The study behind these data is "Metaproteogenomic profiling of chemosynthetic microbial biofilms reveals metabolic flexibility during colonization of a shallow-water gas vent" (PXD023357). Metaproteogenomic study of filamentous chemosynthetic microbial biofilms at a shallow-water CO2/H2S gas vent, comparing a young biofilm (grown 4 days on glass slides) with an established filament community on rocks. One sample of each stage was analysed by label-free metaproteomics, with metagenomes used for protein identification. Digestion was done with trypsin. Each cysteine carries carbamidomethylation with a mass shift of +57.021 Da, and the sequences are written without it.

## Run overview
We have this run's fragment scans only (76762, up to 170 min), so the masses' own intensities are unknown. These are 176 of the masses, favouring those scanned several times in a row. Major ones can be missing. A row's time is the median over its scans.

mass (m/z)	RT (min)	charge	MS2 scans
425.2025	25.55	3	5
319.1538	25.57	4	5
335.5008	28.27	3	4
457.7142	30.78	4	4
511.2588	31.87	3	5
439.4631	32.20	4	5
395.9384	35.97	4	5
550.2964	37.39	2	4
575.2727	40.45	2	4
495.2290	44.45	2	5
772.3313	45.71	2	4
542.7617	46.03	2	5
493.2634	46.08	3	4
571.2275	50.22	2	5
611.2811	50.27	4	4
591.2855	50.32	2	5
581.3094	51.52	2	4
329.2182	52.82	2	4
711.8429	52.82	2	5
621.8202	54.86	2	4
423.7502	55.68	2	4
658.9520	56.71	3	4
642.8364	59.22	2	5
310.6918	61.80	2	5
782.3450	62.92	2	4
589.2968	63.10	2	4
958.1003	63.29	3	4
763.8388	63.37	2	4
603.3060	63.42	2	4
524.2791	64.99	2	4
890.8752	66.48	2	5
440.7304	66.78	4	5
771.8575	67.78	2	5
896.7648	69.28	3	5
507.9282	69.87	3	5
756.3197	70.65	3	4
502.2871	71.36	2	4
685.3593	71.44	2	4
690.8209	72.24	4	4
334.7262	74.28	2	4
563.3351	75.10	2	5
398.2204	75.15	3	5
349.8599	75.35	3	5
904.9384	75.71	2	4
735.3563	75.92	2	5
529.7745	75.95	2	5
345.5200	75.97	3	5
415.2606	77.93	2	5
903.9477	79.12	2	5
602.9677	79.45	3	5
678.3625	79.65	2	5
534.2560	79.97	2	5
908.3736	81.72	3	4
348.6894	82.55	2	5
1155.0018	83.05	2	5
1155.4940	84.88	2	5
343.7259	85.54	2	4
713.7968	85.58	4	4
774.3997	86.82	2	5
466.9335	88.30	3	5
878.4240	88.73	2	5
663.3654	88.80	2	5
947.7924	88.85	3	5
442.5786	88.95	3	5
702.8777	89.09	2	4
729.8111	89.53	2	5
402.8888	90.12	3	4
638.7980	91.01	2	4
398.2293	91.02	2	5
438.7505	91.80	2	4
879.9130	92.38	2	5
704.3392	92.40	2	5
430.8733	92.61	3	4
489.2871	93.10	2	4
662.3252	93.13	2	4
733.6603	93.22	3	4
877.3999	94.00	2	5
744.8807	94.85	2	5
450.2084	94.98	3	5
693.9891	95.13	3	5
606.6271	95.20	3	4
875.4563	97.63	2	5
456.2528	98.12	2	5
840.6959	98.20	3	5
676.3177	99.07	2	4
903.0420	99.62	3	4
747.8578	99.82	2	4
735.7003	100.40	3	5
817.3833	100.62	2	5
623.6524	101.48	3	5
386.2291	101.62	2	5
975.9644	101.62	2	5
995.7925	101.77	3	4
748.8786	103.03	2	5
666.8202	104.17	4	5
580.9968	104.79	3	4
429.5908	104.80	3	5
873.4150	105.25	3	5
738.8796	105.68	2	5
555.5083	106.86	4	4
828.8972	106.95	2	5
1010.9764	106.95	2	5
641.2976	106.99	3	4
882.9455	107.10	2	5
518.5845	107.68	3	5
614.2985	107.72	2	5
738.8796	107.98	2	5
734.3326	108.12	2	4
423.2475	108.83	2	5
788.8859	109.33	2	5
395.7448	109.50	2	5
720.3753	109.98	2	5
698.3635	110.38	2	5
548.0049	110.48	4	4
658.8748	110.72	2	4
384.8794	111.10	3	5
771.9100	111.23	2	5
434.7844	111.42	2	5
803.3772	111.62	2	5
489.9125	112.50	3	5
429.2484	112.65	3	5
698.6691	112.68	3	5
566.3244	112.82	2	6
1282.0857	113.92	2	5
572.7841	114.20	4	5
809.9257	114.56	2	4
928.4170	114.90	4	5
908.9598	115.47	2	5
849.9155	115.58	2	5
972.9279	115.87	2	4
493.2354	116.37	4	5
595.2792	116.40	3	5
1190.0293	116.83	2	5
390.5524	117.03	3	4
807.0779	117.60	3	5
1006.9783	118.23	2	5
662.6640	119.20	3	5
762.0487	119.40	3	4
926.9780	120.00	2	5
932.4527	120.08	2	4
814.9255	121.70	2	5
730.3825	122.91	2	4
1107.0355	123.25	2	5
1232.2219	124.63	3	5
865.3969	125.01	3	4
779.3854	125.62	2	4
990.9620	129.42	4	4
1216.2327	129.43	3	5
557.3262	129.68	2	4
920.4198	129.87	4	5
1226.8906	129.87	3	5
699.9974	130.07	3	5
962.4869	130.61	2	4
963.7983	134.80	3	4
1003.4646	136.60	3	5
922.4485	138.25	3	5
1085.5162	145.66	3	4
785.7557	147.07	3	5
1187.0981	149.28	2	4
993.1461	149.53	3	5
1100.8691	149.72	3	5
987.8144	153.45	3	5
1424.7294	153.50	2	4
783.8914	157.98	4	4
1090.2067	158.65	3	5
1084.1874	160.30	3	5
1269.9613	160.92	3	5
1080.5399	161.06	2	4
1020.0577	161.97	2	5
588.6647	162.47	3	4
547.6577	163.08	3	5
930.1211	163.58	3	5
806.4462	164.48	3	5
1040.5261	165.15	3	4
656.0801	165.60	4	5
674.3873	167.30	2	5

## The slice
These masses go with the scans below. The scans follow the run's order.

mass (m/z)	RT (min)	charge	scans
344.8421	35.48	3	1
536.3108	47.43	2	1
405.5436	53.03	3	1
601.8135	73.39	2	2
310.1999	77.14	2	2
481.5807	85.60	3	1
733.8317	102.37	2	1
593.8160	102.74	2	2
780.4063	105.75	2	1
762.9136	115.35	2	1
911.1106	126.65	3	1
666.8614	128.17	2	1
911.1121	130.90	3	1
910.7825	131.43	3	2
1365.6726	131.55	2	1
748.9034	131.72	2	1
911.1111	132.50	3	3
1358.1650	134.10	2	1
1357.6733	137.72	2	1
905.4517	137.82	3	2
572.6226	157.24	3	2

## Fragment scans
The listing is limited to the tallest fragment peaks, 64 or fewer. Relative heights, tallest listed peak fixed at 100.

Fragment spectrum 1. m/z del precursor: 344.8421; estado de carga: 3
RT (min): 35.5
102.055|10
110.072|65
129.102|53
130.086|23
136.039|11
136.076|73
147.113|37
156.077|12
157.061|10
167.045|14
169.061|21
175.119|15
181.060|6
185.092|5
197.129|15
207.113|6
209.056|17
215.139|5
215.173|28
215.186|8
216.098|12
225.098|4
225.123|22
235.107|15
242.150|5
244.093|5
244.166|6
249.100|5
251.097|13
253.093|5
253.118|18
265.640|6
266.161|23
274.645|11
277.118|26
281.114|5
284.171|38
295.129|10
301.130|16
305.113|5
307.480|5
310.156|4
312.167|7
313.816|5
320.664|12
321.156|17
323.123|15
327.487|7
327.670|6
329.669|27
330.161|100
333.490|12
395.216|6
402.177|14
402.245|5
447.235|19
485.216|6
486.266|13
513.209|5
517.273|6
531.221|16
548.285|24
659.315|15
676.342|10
Candidate: NELQTYHK (prob. 99%)
Fragment matches: {"102.055": "Imm-E", "110.072": "Imm-H", "129.102": "y1-H2O", "130.086": "y1-NH3", "136.076": "Imm-Y", "147.113": "y1", "216.098": "a2", "242.150": "internal LQ", "244.093": "b2", "265.640": "y4-H2O^2+", "266.161": "y2-H2O", "274.645": "y4^2+", "284.171": "y2", "301.130": "internal YH", "329.669": "y5-H2O^2+", "330.161": "y5-NH3^2+", "395.216": "y6^2+", "402.177": "internal TYH", "447.235": "y3", "548.285": "y4", "659.315": "y5-NH3", "676.342": "y5"}

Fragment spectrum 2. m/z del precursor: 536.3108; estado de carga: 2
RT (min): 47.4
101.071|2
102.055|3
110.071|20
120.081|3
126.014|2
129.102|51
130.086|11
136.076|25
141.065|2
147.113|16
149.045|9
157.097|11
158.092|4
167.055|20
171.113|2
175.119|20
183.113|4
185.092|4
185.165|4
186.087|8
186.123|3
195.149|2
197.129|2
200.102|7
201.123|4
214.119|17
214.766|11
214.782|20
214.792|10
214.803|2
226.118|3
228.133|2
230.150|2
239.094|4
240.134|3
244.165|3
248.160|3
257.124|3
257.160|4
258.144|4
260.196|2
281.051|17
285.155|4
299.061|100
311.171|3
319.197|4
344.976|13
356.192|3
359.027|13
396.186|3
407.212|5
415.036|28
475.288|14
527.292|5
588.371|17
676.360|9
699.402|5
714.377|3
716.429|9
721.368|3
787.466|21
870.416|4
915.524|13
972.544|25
Candidate: VGGAAQIK(+27.99)ATK (prob. 90%)
Fragment matches: {"101.071": "Imm-Q", "129.102": "a2", "130.086": "y1-NH3", "147.113": "y1", "157.097": "b2", "186.087": "internal GGA", "186.123": "a3", "200.102": "internal GAA", "214.119": "b3", "230.150": "y2-H2O", "248.160": "y2", "257.124": "internal GGAA", "257.160": "a4", "285.155": "b4", "319.197": "y3", "356.192": "b5", "475.288": "y4", "588.371": "y5", "699.402": "y6-NH3", "716.429": "y6", "787.466": "y7", "915.524": "y9", "972.544": "y10"}

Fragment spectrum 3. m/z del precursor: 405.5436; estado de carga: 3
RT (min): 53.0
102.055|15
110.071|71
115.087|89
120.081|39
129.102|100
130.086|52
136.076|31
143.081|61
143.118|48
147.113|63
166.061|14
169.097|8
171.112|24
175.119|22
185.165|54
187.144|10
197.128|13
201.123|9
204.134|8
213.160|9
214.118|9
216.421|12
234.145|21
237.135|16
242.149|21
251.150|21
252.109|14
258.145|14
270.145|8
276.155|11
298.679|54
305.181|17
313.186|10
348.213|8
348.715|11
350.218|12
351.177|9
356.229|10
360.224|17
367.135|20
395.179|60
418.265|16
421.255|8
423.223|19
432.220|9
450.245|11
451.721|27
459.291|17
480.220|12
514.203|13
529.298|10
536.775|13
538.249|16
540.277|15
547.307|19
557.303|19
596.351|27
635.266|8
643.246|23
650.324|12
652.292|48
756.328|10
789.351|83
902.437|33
Candidate: AAAVIHNDFEK (prob. 99%)
Fragment matches: {"102.055": "Imm-E", "110.071": "Imm-H", "115.087": "a2", "120.081": "Imm-F", "129.102": "y1-H2O", "130.086": "y1-NH3", "143.081": "b2", "143.118": "internal AV-CO", "147.113": "y1", "171.112": "internal AV", "185.165": "internal VI-CO", "213.160": "internal VI", "214.118": "b3", "242.149": "internal AAV", "251.150": "internal IH", "252.109": "internal HN", "258.145": "y2-H2O", "276.155": "y2", "313.186": "b4", "350.218": "internal VIH", "367.135": "internal HND", "395.179": "y6^2+", "421.255": "internal AVIH", "423.223": "y3", "451.721": "y7^2+", "480.220": "internal IHND", "514.203": "internal HNDF", "536.775": "y9^2+", "538.249": "y4", "635.266": "y5-NH3", "652.292": "y5", "789.351": "y6", "902.437": "y7"}

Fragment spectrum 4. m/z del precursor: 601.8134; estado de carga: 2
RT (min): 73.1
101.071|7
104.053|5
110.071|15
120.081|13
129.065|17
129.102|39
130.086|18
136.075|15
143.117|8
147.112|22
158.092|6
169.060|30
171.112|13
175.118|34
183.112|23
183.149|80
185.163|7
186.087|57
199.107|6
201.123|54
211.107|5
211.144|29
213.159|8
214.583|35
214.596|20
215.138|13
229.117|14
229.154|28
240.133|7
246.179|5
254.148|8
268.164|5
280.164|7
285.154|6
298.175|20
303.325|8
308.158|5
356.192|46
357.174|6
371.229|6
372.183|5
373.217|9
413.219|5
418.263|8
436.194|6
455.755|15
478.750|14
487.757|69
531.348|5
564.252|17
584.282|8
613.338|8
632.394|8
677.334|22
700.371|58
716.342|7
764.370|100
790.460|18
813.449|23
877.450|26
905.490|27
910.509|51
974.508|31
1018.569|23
Candidate: EVPLSLQNM(+15.99)R (prob. 99%)
Fragment matches: {"101.071": "Imm-Q", "104.053": "Imm-M", "158.092": "y1-NH3", "175.118": "y1", "201.123": "a2", "211.107": "b2-H2O", "229.117": "b2", "298.175": "a3", "308.158": "b3-H2O", "356.192": "internal LQN", "436.194": "y3", "455.755": "y8-CH4SO^2+", "478.750": "y8-H2O^2+", "487.757": "y8^2+", "564.252": "y4", "613.338": "y5-CH4SO", "677.334": "y5", "700.371": "y6-CH4SO", "764.370": "y6", "813.449": "y7-CH4SO", "877.450": "y7", "910.509": "y8-CH4SO", "974.508": "y8"}

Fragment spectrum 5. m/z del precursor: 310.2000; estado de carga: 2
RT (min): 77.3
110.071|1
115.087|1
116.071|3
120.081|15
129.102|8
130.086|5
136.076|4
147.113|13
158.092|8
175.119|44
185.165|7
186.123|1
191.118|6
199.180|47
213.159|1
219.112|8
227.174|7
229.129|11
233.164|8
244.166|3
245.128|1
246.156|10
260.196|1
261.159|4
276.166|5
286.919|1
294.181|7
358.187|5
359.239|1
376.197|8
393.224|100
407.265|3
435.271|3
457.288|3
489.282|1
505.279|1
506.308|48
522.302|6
Candidate: no reliable match

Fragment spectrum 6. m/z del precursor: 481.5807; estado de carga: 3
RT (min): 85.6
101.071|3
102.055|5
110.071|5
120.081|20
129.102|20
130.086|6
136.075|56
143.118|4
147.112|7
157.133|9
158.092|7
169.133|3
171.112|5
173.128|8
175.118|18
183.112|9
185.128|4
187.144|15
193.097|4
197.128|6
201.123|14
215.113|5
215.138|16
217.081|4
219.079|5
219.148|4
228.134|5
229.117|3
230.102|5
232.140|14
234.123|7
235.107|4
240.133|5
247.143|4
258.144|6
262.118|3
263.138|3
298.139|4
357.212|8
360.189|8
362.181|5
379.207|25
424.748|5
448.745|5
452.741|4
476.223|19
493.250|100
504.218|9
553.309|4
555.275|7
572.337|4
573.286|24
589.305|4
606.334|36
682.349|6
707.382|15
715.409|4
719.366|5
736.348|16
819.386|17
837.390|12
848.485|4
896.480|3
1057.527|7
Candidate: KEVSEYTINFGR (prob. 99%)
Fragment matches: {"102.055": "Imm-E", "120.081": "Imm-F", "136.075": "Imm-Y", "158.092": "y1-NH3", "175.118": "y1", "187.144": "internal TI-CO", "197.128": "internal TI-H2O", "201.123": "internal EV-CO", "215.113": "y2-NH3", "215.138": "internal TI", "217.081": "internal SE", "228.134": "internal IN", "229.117": "internal EV", "232.140": "y2", "234.123": "internal NF-CO", "240.133": "b2-H2O", "258.144": "b2", "262.118": "internal NF", "357.212": "b3", "362.181": "y3-NH3", "379.207": "y3", "476.223": "y4-NH3", "493.250": "y4", "555.275": "b5-H2O", "573.286": "b5", "589.305": "y5-NH3", "606.334": "y5", "707.382": "y6", "736.348": "b6", "819.386": "b7-H2O", "837.390": "b7"}

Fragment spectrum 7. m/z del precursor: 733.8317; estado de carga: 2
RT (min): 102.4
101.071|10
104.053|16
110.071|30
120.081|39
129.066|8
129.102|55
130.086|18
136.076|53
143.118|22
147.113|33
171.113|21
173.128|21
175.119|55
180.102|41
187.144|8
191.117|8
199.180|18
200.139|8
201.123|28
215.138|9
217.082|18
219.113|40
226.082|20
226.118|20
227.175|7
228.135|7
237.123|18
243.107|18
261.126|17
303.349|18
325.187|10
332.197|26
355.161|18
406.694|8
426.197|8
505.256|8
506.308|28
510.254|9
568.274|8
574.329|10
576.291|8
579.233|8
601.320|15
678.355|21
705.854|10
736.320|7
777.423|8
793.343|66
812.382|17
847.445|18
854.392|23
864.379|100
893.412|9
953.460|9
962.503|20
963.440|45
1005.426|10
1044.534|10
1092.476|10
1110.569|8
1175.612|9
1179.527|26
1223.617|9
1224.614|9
Candidate: GVMSEVAGCAMAGAR (prob. 99%)
Fragment matches: {"104.053": "Imm-M", "129.102": "a2", "175.119": "y1", "228.135": "internal VAG", "505.256": "y5", "576.291": "y6", "736.320": "y7", "793.343": "y8", "864.379": "y9", "963.440": "y10", "1092.476": "y11", "1179.527": "y12"}

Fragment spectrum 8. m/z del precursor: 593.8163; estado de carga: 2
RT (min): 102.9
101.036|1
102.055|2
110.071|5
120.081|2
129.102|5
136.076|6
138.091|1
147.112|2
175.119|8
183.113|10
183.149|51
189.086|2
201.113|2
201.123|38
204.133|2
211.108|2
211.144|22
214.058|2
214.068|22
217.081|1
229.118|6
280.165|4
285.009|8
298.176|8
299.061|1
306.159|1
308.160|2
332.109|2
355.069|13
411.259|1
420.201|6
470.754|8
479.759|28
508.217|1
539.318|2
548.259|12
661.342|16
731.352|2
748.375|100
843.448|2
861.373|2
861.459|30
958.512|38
Against scan 4, this peptide measures about 15.99 Da lighter. Recurring here: that scan's b2 and y1. Moved by the same mass: scan 4's y3 to 420.201, y4 to 548.259, y5 to 661.342, y6 to 748.375, y7 to 861.459.
Candidate: EVPLSLQNMR (prob. 99%)
Fragment matches: {"102.055": "a1", "175.119": "y1", "183.149": "internal PL-CO", "201.123": "a2", "211.108": "b2-H2O", "211.144": "internal PL", "229.118": "b2", "298.176": "a3", "306.159": "y2", "308.160": "b3-H2O", "411.259": "internal PLSL", "420.201": "y3", "470.754": "y8-H2O^2+", "479.759": "y8^2+", "539.318": "internal PLSLQ", "548.259": "y4", "661.342": "y5", "731.352": "y6-NH3", "748.375": "y6", "843.448": "y7-H2O", "861.459": "y7", "958.512": "y8"}

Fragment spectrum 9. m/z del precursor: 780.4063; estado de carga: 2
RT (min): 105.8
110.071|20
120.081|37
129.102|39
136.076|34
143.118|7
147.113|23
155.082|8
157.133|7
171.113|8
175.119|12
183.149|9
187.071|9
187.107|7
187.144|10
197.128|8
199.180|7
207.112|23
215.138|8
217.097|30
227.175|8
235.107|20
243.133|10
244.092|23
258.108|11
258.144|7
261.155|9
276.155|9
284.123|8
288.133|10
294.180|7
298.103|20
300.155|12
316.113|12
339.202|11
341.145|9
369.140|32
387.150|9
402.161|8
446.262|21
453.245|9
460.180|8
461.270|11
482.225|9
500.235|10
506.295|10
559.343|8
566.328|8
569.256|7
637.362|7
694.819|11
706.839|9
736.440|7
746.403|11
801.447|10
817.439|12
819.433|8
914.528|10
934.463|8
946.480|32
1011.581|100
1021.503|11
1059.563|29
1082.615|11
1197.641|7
Candidate: EADALIEAGEVSINK isolated at M+1 (prob. 45%) / EADALIEAGEVTVNK isolated at M+1 (prob. 45%)
The evidence is split between these peptides.
Fragment matches, assuming the first: {"129.102": "y1-H2O", "147.113": "y1", "258.108": "internal ADA", "261.155": "y2", "298.103": "b3-H2O", "300.155": "internal DAL", "316.113": "b3", "369.140": "b4-H2O", "387.150": "b4", "461.270": "y4", "482.225": "b5-H2O", "500.235": "b5", "746.403": "y7", "817.439": "y8", "946.480": "y9", "1059.563": "y10"}

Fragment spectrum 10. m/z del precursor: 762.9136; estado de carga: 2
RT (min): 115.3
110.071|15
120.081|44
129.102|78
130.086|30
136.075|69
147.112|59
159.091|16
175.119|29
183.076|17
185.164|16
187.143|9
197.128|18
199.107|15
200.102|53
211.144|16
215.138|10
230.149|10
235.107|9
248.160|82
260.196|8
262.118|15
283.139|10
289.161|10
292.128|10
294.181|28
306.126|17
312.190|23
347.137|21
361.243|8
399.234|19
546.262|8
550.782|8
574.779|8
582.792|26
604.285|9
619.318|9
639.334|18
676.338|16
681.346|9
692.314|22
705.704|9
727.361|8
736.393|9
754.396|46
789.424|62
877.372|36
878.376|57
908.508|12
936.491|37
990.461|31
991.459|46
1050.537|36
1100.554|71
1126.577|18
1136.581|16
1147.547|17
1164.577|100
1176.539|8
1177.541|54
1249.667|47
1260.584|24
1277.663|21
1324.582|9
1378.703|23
Candidate: RIEGYGLFNNITK (prob. 99%)
Fragment matches: {"120.081": "Imm-F", "129.102": "y1-H2O", "130.086": "y1-NH3", "136.075": "Imm-Y", "147.112": "y1", "187.143": "internal IT-CO", "197.128": "internal IT-H2O", "215.138": "internal IT", "230.149": "y2-H2O", "248.160": "y2", "262.118": "internal FN", "361.243": "y3", "399.234": "b3", "582.792": "b10^2+", "619.318": "b5", "639.334": "b11^2+", "676.338": "b6", "681.346": "b12-NH3^2+", "736.393": "y6", "754.396": "precursor-NH3^2+", "789.424": "b7", "936.491": "b8", "1050.537": "b9", "1126.577": "y10", "1136.581": "a10", "1147.547": "b10-NH3", "1164.577": "b10", "1249.667": "a11", "1277.663": "b11", "1378.703": "b12"}

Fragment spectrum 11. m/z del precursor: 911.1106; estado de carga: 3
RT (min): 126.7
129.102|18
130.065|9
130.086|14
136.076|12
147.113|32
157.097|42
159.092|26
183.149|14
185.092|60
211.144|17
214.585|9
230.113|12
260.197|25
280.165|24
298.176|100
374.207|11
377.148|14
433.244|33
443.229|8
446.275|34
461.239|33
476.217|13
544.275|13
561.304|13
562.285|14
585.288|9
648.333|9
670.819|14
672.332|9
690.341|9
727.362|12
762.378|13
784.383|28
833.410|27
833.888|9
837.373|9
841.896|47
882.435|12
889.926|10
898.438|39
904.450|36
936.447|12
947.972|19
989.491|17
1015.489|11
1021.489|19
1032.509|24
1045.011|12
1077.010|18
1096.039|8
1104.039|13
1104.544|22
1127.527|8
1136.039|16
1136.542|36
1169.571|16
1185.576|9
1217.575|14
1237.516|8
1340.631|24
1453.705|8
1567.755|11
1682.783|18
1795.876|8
Candidate: SPLYTQM(+15.99)VLN(+0.98)NVGQYAATPGSDFLK (prob. 70%) / SPLYTQM(+15.99)VLNN(+0.98)VGQYAATPGSDFLK (prob. 25%)
Positional isomers that this scan does not fully resolve.
Fragment matches, assuming the first: {"129.102": "y1-H2O", "130.086": "y1-NH3", "136.076": "Imm-Y", "147.113": "y1", "157.097": "a2", "183.149": "internal PL-CO", "185.092": "b2", "211.144": "internal PL", "230.113": "internal TQ", "260.197": "y2", "280.165": "b3-H2O", "298.176": "b3", "377.148": "internal TQM(+15.99)", "433.244": "a4", "443.229": "b4-H2O", "461.239": "b4", "544.275": "b5-H2O", "562.285": "b5", "585.288": "y11^2+", "648.333": "y6-H2O", "672.332": "b6-H2O", "690.341": "b6", "727.362": "y14^2+", "784.383": "y15^2+", "837.373": "b7", "841.896": "y16^2+", "889.926": "y17-NH3^2+", "898.438": "y17^2+", "936.447": "b8", "947.972": "y18^2+", "989.491": "y10-NH3", "1021.489": "y19^2+", "1032.509": "b9-NH3", "1077.010": "y20-NH3^2+", "1104.039": "y21-CH4SO^2+", "1104.544": "y21-CH4SO^2+ iso1", "1127.527": "y21-NH3^2+", "1136.039": "y21^2+", "1136.542": "y21^2+ iso1", "1169.571": "y11", "1185.576": "y22-CH4SO^2+", "1217.575": "y22^2+", "1453.705": "y14", "1567.755": "y15", "1682.783": "y16", "1795.876": "y17"}

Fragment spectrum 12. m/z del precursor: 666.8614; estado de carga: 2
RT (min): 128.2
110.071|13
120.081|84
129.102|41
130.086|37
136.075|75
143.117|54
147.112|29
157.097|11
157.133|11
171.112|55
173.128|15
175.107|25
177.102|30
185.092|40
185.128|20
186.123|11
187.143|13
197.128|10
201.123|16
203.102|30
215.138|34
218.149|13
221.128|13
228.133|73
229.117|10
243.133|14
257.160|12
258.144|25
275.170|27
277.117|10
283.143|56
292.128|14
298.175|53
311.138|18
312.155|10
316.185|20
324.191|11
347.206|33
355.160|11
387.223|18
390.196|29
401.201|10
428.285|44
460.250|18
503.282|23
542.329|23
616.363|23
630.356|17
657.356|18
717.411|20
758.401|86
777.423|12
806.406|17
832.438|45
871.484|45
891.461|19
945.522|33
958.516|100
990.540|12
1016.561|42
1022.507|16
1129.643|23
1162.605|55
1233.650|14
Candidate: no confident match

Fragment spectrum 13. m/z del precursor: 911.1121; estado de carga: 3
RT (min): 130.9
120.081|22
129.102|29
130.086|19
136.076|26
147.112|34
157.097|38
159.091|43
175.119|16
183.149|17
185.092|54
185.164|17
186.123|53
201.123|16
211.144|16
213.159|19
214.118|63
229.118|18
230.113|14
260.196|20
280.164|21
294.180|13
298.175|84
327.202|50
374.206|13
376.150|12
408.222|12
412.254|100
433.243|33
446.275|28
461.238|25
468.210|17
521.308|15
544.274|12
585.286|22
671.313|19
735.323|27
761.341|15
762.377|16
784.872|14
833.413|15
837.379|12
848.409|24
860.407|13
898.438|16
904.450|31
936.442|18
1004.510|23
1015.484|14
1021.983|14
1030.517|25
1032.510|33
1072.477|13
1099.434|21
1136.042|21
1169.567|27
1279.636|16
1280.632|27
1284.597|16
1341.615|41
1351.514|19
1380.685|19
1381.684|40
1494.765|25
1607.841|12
Candidate: SPLYTQM(+15.99)VLNN(+0.98)VGQYAATPGSDFLK (prob. 45%) / SPLYTQM(+15.99)VLN(+0.98)NVGQYAATPGSDFLK (prob. 25%) / SPLYTQM(+15.99)VLNNVGQ(+0.98)YAATPGSDFLK (prob. 5%)
Positional isomers that this scan does not fully resolve.
Fragment matches, assuming the first: {"120.081": "Imm-F", "129.102": "y1-H2O", "130.086": "y1-NH3", "136.076": "Imm-Y", "147.112": "y1", "157.097": "a2", "185.092": "b2", "260.196": "y2", "280.164": "b3-H2O", "298.175": "b3", "327.202": "internal VLN", "374.206": "internal PLY", "433.243": "a4", "461.238": "b4", "544.274": "b5-H2O", "585.286": "y11^2+", "784.872": "y15^2+", "837.379": "b7", "898.438": "y17^2+", "936.442": "b8", "1032.510": "b9-NH3", "1136.042": "y21^2+", "1169.567": "y11", "1279.636": "y12-H2O", "1280.632": "y12-NH3"}

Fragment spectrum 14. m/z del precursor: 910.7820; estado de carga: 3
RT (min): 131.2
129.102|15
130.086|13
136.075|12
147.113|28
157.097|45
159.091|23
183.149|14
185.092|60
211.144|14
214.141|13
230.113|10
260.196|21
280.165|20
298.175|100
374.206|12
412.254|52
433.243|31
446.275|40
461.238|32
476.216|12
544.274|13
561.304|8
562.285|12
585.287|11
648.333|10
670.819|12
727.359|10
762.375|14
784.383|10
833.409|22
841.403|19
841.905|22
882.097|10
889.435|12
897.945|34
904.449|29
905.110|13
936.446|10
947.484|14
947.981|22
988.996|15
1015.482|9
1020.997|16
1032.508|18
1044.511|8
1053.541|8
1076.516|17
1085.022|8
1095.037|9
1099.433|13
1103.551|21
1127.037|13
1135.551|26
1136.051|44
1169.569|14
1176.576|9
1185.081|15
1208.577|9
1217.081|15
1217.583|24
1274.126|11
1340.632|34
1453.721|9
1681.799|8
Candidate: SPLYTQM(+15.99)VLNNVGQYAATPGSDFLK (prob. 99%)
Fragment matches: {"129.102": "y1-H2O", "130.086": "y1-NH3", "136.075": "Imm-Y", "147.113": "y1", "157.097": "a2", "183.149": "internal PL-CO", "185.092": "b2", "211.144": "internal PL", "230.113": "internal TQ", "260.196": "y2", "280.165": "b3-H2O", "298.175": "b3", "374.206": "internal PLY", "433.243": "a4", "461.238": "b4", "476.216": "internal TQM(+15.99)V", "544.274": "b5-H2O", "562.285": "b5", "585.287": "y11^2+", "648.333": "y6-H2O", "727.359": "y14^2+", "784.383": "y15^2+", "841.403": "y16^2+", "841.905": "y16^2+ iso1", "889.435": "y17-NH3^2+", "897.945": "y17^2+", "905.110": "precursor-NH3^3+", "936.446": "b8", "947.484": "y18^2+", "947.981": "y18^2+ iso1", "988.996": "y19-CH4SO^2+", "1020.997": "y19^2+", "1032.508": "b9-NH3", "1076.516": "y20-NH3^2+", "1085.022": "y20^2+", "1103.551": "y21-CH4SO^2+", "1127.037": "y21-NH3^2+", "1135.551": "y21^2+", "1136.051": "y21^2+ iso1", "1169.569": "y11", "1185.081": "y22-CH4SO^2+", "1208.577": "y22-NH3^2+", "1217.081": "y22^2+", "1217.583": "y22^2+ iso1", "1453.721": "y14", "1681.799": "y16"}

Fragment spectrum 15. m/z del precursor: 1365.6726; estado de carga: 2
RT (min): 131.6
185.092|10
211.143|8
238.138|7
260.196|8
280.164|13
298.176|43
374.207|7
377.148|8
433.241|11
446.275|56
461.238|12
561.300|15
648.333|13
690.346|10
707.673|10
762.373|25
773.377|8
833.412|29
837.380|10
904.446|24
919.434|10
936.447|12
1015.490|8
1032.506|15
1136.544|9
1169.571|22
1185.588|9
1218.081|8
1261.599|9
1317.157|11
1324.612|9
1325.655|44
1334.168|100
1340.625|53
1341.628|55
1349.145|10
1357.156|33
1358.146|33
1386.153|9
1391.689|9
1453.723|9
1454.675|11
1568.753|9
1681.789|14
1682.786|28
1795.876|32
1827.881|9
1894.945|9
Same neutral mass as scan 14, in a different charge state and at about the same time. Recurring here: scan 14's b2, b3, b4, b8, y2, y11, y14 and y16.
Candidate: SPLYTQM(+15.99)VLNNVGQYAATPGSDFLK (prob. 90%)
Fragment matches: {"185.092": "b2", "260.196": "y2", "280.164": "b3-H2O", "298.176": "b3", "374.207": "internal PLY", "377.148": "internal TQM(+15.99)", "433.241": "a4", "461.238": "b4", "648.333": "y6-H2O", "690.346": "b6", "773.377": "b7-CH4SO", "837.380": "b7", "919.434": "b8-NH3", "936.447": "b8", "1032.506": "b9-NH3", "1169.571": "y11", "1357.156": "precursor-NH3^2+", "1453.723": "y14", "1681.789": "y16", "1682.786": "y16 iso1", "1795.876": "b16"}

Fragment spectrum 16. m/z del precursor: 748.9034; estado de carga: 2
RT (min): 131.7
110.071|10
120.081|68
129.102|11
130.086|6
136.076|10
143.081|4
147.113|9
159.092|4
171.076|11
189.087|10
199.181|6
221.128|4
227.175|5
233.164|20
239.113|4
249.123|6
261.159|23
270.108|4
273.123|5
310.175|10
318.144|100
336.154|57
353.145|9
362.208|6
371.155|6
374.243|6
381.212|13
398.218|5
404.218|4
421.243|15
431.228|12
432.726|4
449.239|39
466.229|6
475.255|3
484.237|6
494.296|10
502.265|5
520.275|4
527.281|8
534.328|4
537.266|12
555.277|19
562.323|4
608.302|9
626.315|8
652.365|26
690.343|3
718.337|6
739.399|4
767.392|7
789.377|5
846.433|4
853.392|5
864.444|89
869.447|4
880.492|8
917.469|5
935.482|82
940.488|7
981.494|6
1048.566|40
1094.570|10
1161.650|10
Candidate: STFLIAPDGTLAYK (prob. 99%)
Fragment matches: {"120.081": "Imm-F", "129.102": "y1-H2O", "130.086": "y1-NH3", "136.076": "Imm-Y", "147.113": "y1", "171.076": "b2-H2O", "189.087": "b2", "199.181": "internal LI-CO", "221.128": "internal TF-CO", "227.175": "internal LI", "233.164": "internal FL-CO", "249.123": "internal TF", "261.159": "internal FL", "270.108": "internal PDG", "310.175": "y2", "318.144": "b3-H2O", "336.154": "b3", "362.208": "internal TFL", "371.155": "internal PDGT", "374.243": "internal FLI", "381.212": "y3", "421.243": "a4", "431.228": "b4-H2O", "432.726": "y8^2+", "449.239": "b4", "484.237": "internal PDGTL", "494.296": "y4", "534.328": "a5", "555.277": "internal PDGTLA", "562.323": "b5", "652.365": "y6", "767.392": "y7", "846.433": "y8-H2O", "864.444": "y8", "917.469": "y9-H2O", "935.482": "y9", "1048.566": "y10", "1161.650": "y11"}

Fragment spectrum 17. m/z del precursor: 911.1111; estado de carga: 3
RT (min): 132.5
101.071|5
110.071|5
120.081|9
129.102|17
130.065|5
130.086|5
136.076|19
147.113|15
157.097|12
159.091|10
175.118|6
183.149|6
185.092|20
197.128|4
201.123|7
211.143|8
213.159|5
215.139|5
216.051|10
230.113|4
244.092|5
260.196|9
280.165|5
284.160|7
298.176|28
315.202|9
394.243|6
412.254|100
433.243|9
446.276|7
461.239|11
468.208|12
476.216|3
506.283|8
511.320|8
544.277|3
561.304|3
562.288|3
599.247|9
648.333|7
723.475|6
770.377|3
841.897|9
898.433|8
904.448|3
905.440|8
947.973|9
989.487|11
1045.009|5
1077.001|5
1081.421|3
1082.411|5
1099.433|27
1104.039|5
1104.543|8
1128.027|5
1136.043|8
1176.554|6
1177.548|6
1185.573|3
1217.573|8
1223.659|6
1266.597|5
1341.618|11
Candidate: SPLYTQM(+15.99)VLNN(+0.98)VGQYAATPGSDFLK (prob. 25%) / SPLYTQM(+15.99)VLN(+0.98)NVGQYAATPGSDFLK (prob. 20%) / SPLYTQMVLNN(+0.98)VGQYAATP(+15.99)GSDFLK (prob. 15%) / SPLYTQM(+15.99)VLNNVGQ(+0.98)YAATPGSDFLK (prob. 5%)
Positional isomers that this scan does not fully resolve.
Fragment matches, assuming the first: {"101.071": "Imm-Q", "120.081": "Imm-F", "129.102": "y1-H2O", "130.086": "y1-NH3", "136.076": "Imm-Y", "147.113": "y1", "157.097": "a2", "185.092": "b2", "260.196": "y2", "280.165": "b3-H2O", "298.176": "b3", "433.243": "a4", "461.239": "b4", "476.216": "internal TQM(+15.99)V", "544.277": "b5-H2O", "562.288": "b5", "648.333": "y6-H2O", "841.897": "y16^2+", "898.433": "y17^2+", "905.440": "precursor-NH3^3+", "947.973": "y18^2+", "989.487": "y10-NH3", "1077.001": "y20-NH3^2+", "1136.043": "y21^2+", "1185.573": "y22-CH4SO^2+", "1217.573": "y22^2+"}

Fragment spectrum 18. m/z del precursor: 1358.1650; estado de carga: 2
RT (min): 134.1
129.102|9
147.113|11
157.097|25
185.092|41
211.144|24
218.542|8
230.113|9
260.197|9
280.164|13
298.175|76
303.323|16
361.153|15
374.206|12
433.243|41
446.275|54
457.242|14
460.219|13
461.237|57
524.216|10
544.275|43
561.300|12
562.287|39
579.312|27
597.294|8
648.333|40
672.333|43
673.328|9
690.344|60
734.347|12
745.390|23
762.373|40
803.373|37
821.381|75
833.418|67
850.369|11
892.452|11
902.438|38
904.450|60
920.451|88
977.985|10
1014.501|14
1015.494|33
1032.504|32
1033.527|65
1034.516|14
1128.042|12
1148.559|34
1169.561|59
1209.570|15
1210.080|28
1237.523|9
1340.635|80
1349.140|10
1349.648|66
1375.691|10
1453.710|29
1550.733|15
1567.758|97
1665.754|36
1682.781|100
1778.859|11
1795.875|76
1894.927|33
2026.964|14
Against scan 14, the neutral mass is about 15.01 Da lighter. Recurring here: that scan's b2, b3, b4, b5, y1, y2, y11 and y14. Shifted by that mass, divided by the ion's charge: that scan's y21^2+ to 1128.042, y22^2+ to 1209.570.
Candidate: SPLYTQMVLN(+0.98)NVGQYAATPGSDFLK (prob. 95%)
Fragment matches: {"129.102": "y1-H2O", "147.113": "y1", "157.097": "a2", "185.092": "b2", "211.144": "internal PL", "230.113": "internal TQ", "260.197": "y2", "280.164": "b3-H2O", "298.175": "b3", "361.153": "internal TQM", "374.206": "internal PLY", "433.243": "a4", "460.219": "internal TQMV", "461.237": "b4", "524.216": "internal YTQM", "544.275": "b5-H2O", "562.287": "b5", "648.333": "y6-H2O", "672.333": "b6-H2O", "673.328": "b6-NH3", "690.344": "b6", "734.347": "internal PLYTQM", "745.390": "y7-H2O", "803.373": "b7-H2O", "821.381": "b7", "892.452": "a8", "902.438": "b8-H2O", "920.451": "b8", "1033.527": "b9", "1128.042": "y21^2+", "1148.559": "b10", "1169.561": "y11", "1209.570": "y22^2+", "1210.080": "y22^2+ iso1", "1349.140": "precursor-H2O^2+", "1349.648": "precursor-NH3^2+", "1453.710": "y14", "1550.733": "y15-NH3", "1567.758": "y15", "1665.754": "y16-NH3", "1682.781": "y16", "1778.859": "y17-NH3", "1795.875": "y17", "1894.927": "y18"}

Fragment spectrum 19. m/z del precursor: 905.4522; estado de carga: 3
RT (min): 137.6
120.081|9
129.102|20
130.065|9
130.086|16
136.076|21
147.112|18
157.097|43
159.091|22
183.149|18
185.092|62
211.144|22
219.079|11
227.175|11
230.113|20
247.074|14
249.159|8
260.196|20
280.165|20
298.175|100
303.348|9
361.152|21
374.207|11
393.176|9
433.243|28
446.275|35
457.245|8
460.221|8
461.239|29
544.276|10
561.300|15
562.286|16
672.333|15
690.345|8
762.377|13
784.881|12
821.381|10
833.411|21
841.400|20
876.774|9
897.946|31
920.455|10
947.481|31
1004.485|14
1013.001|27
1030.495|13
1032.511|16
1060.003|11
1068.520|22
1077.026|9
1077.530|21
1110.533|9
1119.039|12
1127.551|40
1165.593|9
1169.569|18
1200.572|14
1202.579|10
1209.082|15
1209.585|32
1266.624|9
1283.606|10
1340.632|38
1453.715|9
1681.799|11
Compared with scan 18, this peptide measures about 0.98 Da lighter. The peaks in common include that scan's b5, b6, b7, b8, y1, y2, y11 and y14. Moved by the same mass, divided by the ion's charge: that scan's y16 to 1681.799, y21^2+ to 1127.551, y22^2+ to 1209.082.
Candidate: SPLYTQMVLNNVGQYAATPGSDFLK (prob. 99%)
Fragment matches: {"120.081": "Imm-F", "129.102": "y1-H2O", "130.086": "y1-NH3", "136.076": "Imm-Y", "147.112": "y1", "157.097": "a2", "183.149": "internal PL-CO", "185.092": "b2", "211.144": "internal PL", "230.113": "internal TQ", "260.196": "y2", "280.165": "b3-H2O", "298.175": "b3", "361.152": "internal TQM", "374.207": "internal PLY", "393.176": "internal YTQ", "433.243": "a4", "460.221": "internal TQMV", "461.239": "b4", "544.276": "b5-H2O", "562.286": "b5", "672.333": "b6-H2O", "690.345": "b6", "821.381": "b7", "841.400": "y16^2+", "897.946": "y17^2+", "920.455": "b8", "947.481": "y18^2+", "1004.485": "y19-NH3^2+", "1013.001": "y19^2+", "1068.520": "y20-NH3^2+", "1077.026": "y20^2+", "1077.530": "y20^2+ iso1", "1119.039": "y21-NH3^2+", "1127.551": "y21^2+", "1169.569": "y11", "1200.572": "y22-NH3^2+", "1209.082": "y22^2+", "1209.585": "y22^2+ iso1", "1453.715": "y14", "1681.799": "y16"}

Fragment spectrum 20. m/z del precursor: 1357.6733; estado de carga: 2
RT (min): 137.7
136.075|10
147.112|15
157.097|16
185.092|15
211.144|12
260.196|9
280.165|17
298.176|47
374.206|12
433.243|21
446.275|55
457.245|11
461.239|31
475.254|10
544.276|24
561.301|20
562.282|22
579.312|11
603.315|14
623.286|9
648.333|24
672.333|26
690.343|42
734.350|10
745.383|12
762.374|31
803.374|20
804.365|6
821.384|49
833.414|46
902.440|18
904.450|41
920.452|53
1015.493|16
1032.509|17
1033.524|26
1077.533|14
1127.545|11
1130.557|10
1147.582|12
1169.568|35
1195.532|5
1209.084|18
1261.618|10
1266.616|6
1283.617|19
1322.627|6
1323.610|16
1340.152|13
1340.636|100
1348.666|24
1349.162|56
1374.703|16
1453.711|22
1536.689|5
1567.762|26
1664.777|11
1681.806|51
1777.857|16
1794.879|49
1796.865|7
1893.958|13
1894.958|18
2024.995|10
Same neutral mass as scan 19, in a different charge state and at about the same time. The peaks in common include scan 19's b8, y1, y2, y11, y14, y16, y21^2+ and y22^2+.
Candidate: SPLYTQMVLNNVGQYAATPGSDFLK (prob. 98%)
Fragment matches: {"136.075": "Imm-Y", "147.112": "y1", "157.097": "a2", "185.092": "b2", "211.144": "internal PL", "260.196": "y2", "280.165": "b3-H2O", "298.176": "b3", "374.206": "internal PLY", "433.243": "a4", "461.239": "b4", "475.254": "internal PLYT", "544.276": "b5-H2O", "562.282": "b5", "648.333": "y6-H2O", "672.333": "b6-H2O", "690.343": "b6", "734.350": "internal PLYTQM", "745.383": "y7-H2O", "803.374": "b7-H2O", "804.365": "b7-NH3", "821.384": "b7", "902.440": "b8-H2O", "920.452": "b8", "1033.524": "b9", "1127.545": "y21^2+", "1130.557": "b10-NH3", "1147.582": "b10", "1169.568": "y11", "1209.084": "y22^2+", "1261.618": "b11", "1348.666": "precursor-H2O^2+", "1349.162": "precursor-NH3^2+", "1453.711": "y14", "1567.762": "y15", "1664.777": "y16-NH3", "1681.806": "y16", "1777.857": "y17-NH3", "1794.879": "y17", "1893.958": "y18", "1894.958": "y18 iso1", "2024.995": "y19"}

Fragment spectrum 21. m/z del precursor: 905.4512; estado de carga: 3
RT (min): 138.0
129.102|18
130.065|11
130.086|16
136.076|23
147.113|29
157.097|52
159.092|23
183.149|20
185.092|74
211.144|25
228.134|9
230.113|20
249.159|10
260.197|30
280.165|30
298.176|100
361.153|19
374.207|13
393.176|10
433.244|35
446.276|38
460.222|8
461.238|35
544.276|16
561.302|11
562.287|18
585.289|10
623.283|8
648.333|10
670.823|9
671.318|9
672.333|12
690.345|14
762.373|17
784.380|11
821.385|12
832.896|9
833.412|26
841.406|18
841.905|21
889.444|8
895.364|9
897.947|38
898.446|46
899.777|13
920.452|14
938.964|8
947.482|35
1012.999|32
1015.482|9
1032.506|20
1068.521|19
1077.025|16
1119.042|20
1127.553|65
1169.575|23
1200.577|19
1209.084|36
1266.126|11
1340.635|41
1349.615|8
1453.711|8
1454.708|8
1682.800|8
The same neutral mass as scan 20, in a different charge state and at about the same time. The peaks in common include scan 20's b7, b8, y1, y2, y11, y14, y21^2+ and y22^2+.
Candidate: SPLYTQMVLNNVGQYAATPGSDFLK (prob. 99%)
Fragment matches: {"129.102": "y1-H2O", "130.086": "y1-NH3", "136.076": "Imm-Y", "147.113": "y1", "157.097": "a2", "183.149": "internal PL-CO", "185.092": "b2", "211.144": "internal PL", "228.134": "internal LN", "230.113": "internal TQ", "260.197": "y2", "280.165": "b3-H2O", "298.176": "b3", "361.153": "internal TQM", "374.207": "internal PLY", "393.176": "internal YTQ", "433.244": "a4", "460.222": "internal TQMV", "461.238": "b4", "544.276": "b5-H2O", "562.287": "b5", "585.289": "y11^2+", "648.333": "y6-H2O", "672.333": "b6-H2O", "690.345": "b6", "784.380": "y15^2+", "821.385": "b7", "832.896": "y16-NH3^2+", "841.406": "y16^2+", "841.905": "y16^2+ iso1", "889.444": "y17-NH3^2+", "897.947": "y17^2+", "898.446": "y17^2+ iso1", "899.777": "precursor-NH3^3+", "920.452": "b8", "938.964": "y18-NH3^2+", "947.482": "y18^2+", "1012.999": "y19^2+", "1068.521": "y20-NH3^2+", "1077.025": "y20^2+", "1119.042": "y21-NH3^2+", "1127.553": "y21^2+", "1169.575": "y11", "1200.577": "y22-NH3^2+", "1209.084": "y22^2+", "1453.711": "y14", "1454.708": "y14 iso1"}

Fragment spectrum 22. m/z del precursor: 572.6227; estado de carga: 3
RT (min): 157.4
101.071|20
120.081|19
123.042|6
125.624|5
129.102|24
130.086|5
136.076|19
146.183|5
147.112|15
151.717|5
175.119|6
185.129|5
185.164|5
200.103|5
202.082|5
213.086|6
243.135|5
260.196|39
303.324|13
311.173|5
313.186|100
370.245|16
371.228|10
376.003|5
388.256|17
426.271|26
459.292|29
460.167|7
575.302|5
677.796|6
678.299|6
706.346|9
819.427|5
Candidate: no confident match

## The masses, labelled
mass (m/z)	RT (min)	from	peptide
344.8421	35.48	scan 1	NELQTYHK
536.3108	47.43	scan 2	VGGAAQIK(+27.99)ATK
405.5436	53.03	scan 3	AAAVIHNDFEK
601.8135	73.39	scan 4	EVPLSLQNM(+15.99)R
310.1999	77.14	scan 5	no label
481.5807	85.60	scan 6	KEVSEYTINFGR
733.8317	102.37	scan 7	GVMSEVAGCAMAGAR
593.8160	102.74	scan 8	EVPLSLQNMR
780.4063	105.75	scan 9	EADALIEAGEVSINK isolated at M+1 (only a guess)
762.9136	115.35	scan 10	RIEGYGLFNNITK
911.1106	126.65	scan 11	SPLYTQM(+15.99)VLN(+0.98)NVGQYAATPGSDFLK (site uncertain)
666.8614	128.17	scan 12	no label
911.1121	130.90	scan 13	SPLYTQM(+15.99)VLNN(+0.98)VGQYAATPGSDFLK (only a guess)
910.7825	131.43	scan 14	SPLYTQM(+15.99)VLNNVGQYAATPGSDFLK
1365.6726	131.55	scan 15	SPLYTQM(+15.99)VLNNVGQYAATPGSDFLK
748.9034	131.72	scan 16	STFLIAPDGTLAYK
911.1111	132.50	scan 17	SPLYTQM(+15.99)VLNN(+0.98)VGQYAATPGSDFLK (only a guess)
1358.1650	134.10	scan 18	SPLYTQMVLN(+0.98)NVGQYAATPGSDFLK
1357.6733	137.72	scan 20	SPLYTQMVLNNVGQYAATPGSDFLK
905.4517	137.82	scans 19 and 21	SPLYTQMVLNNVGQYAATPGSDFLK
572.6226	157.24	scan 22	no label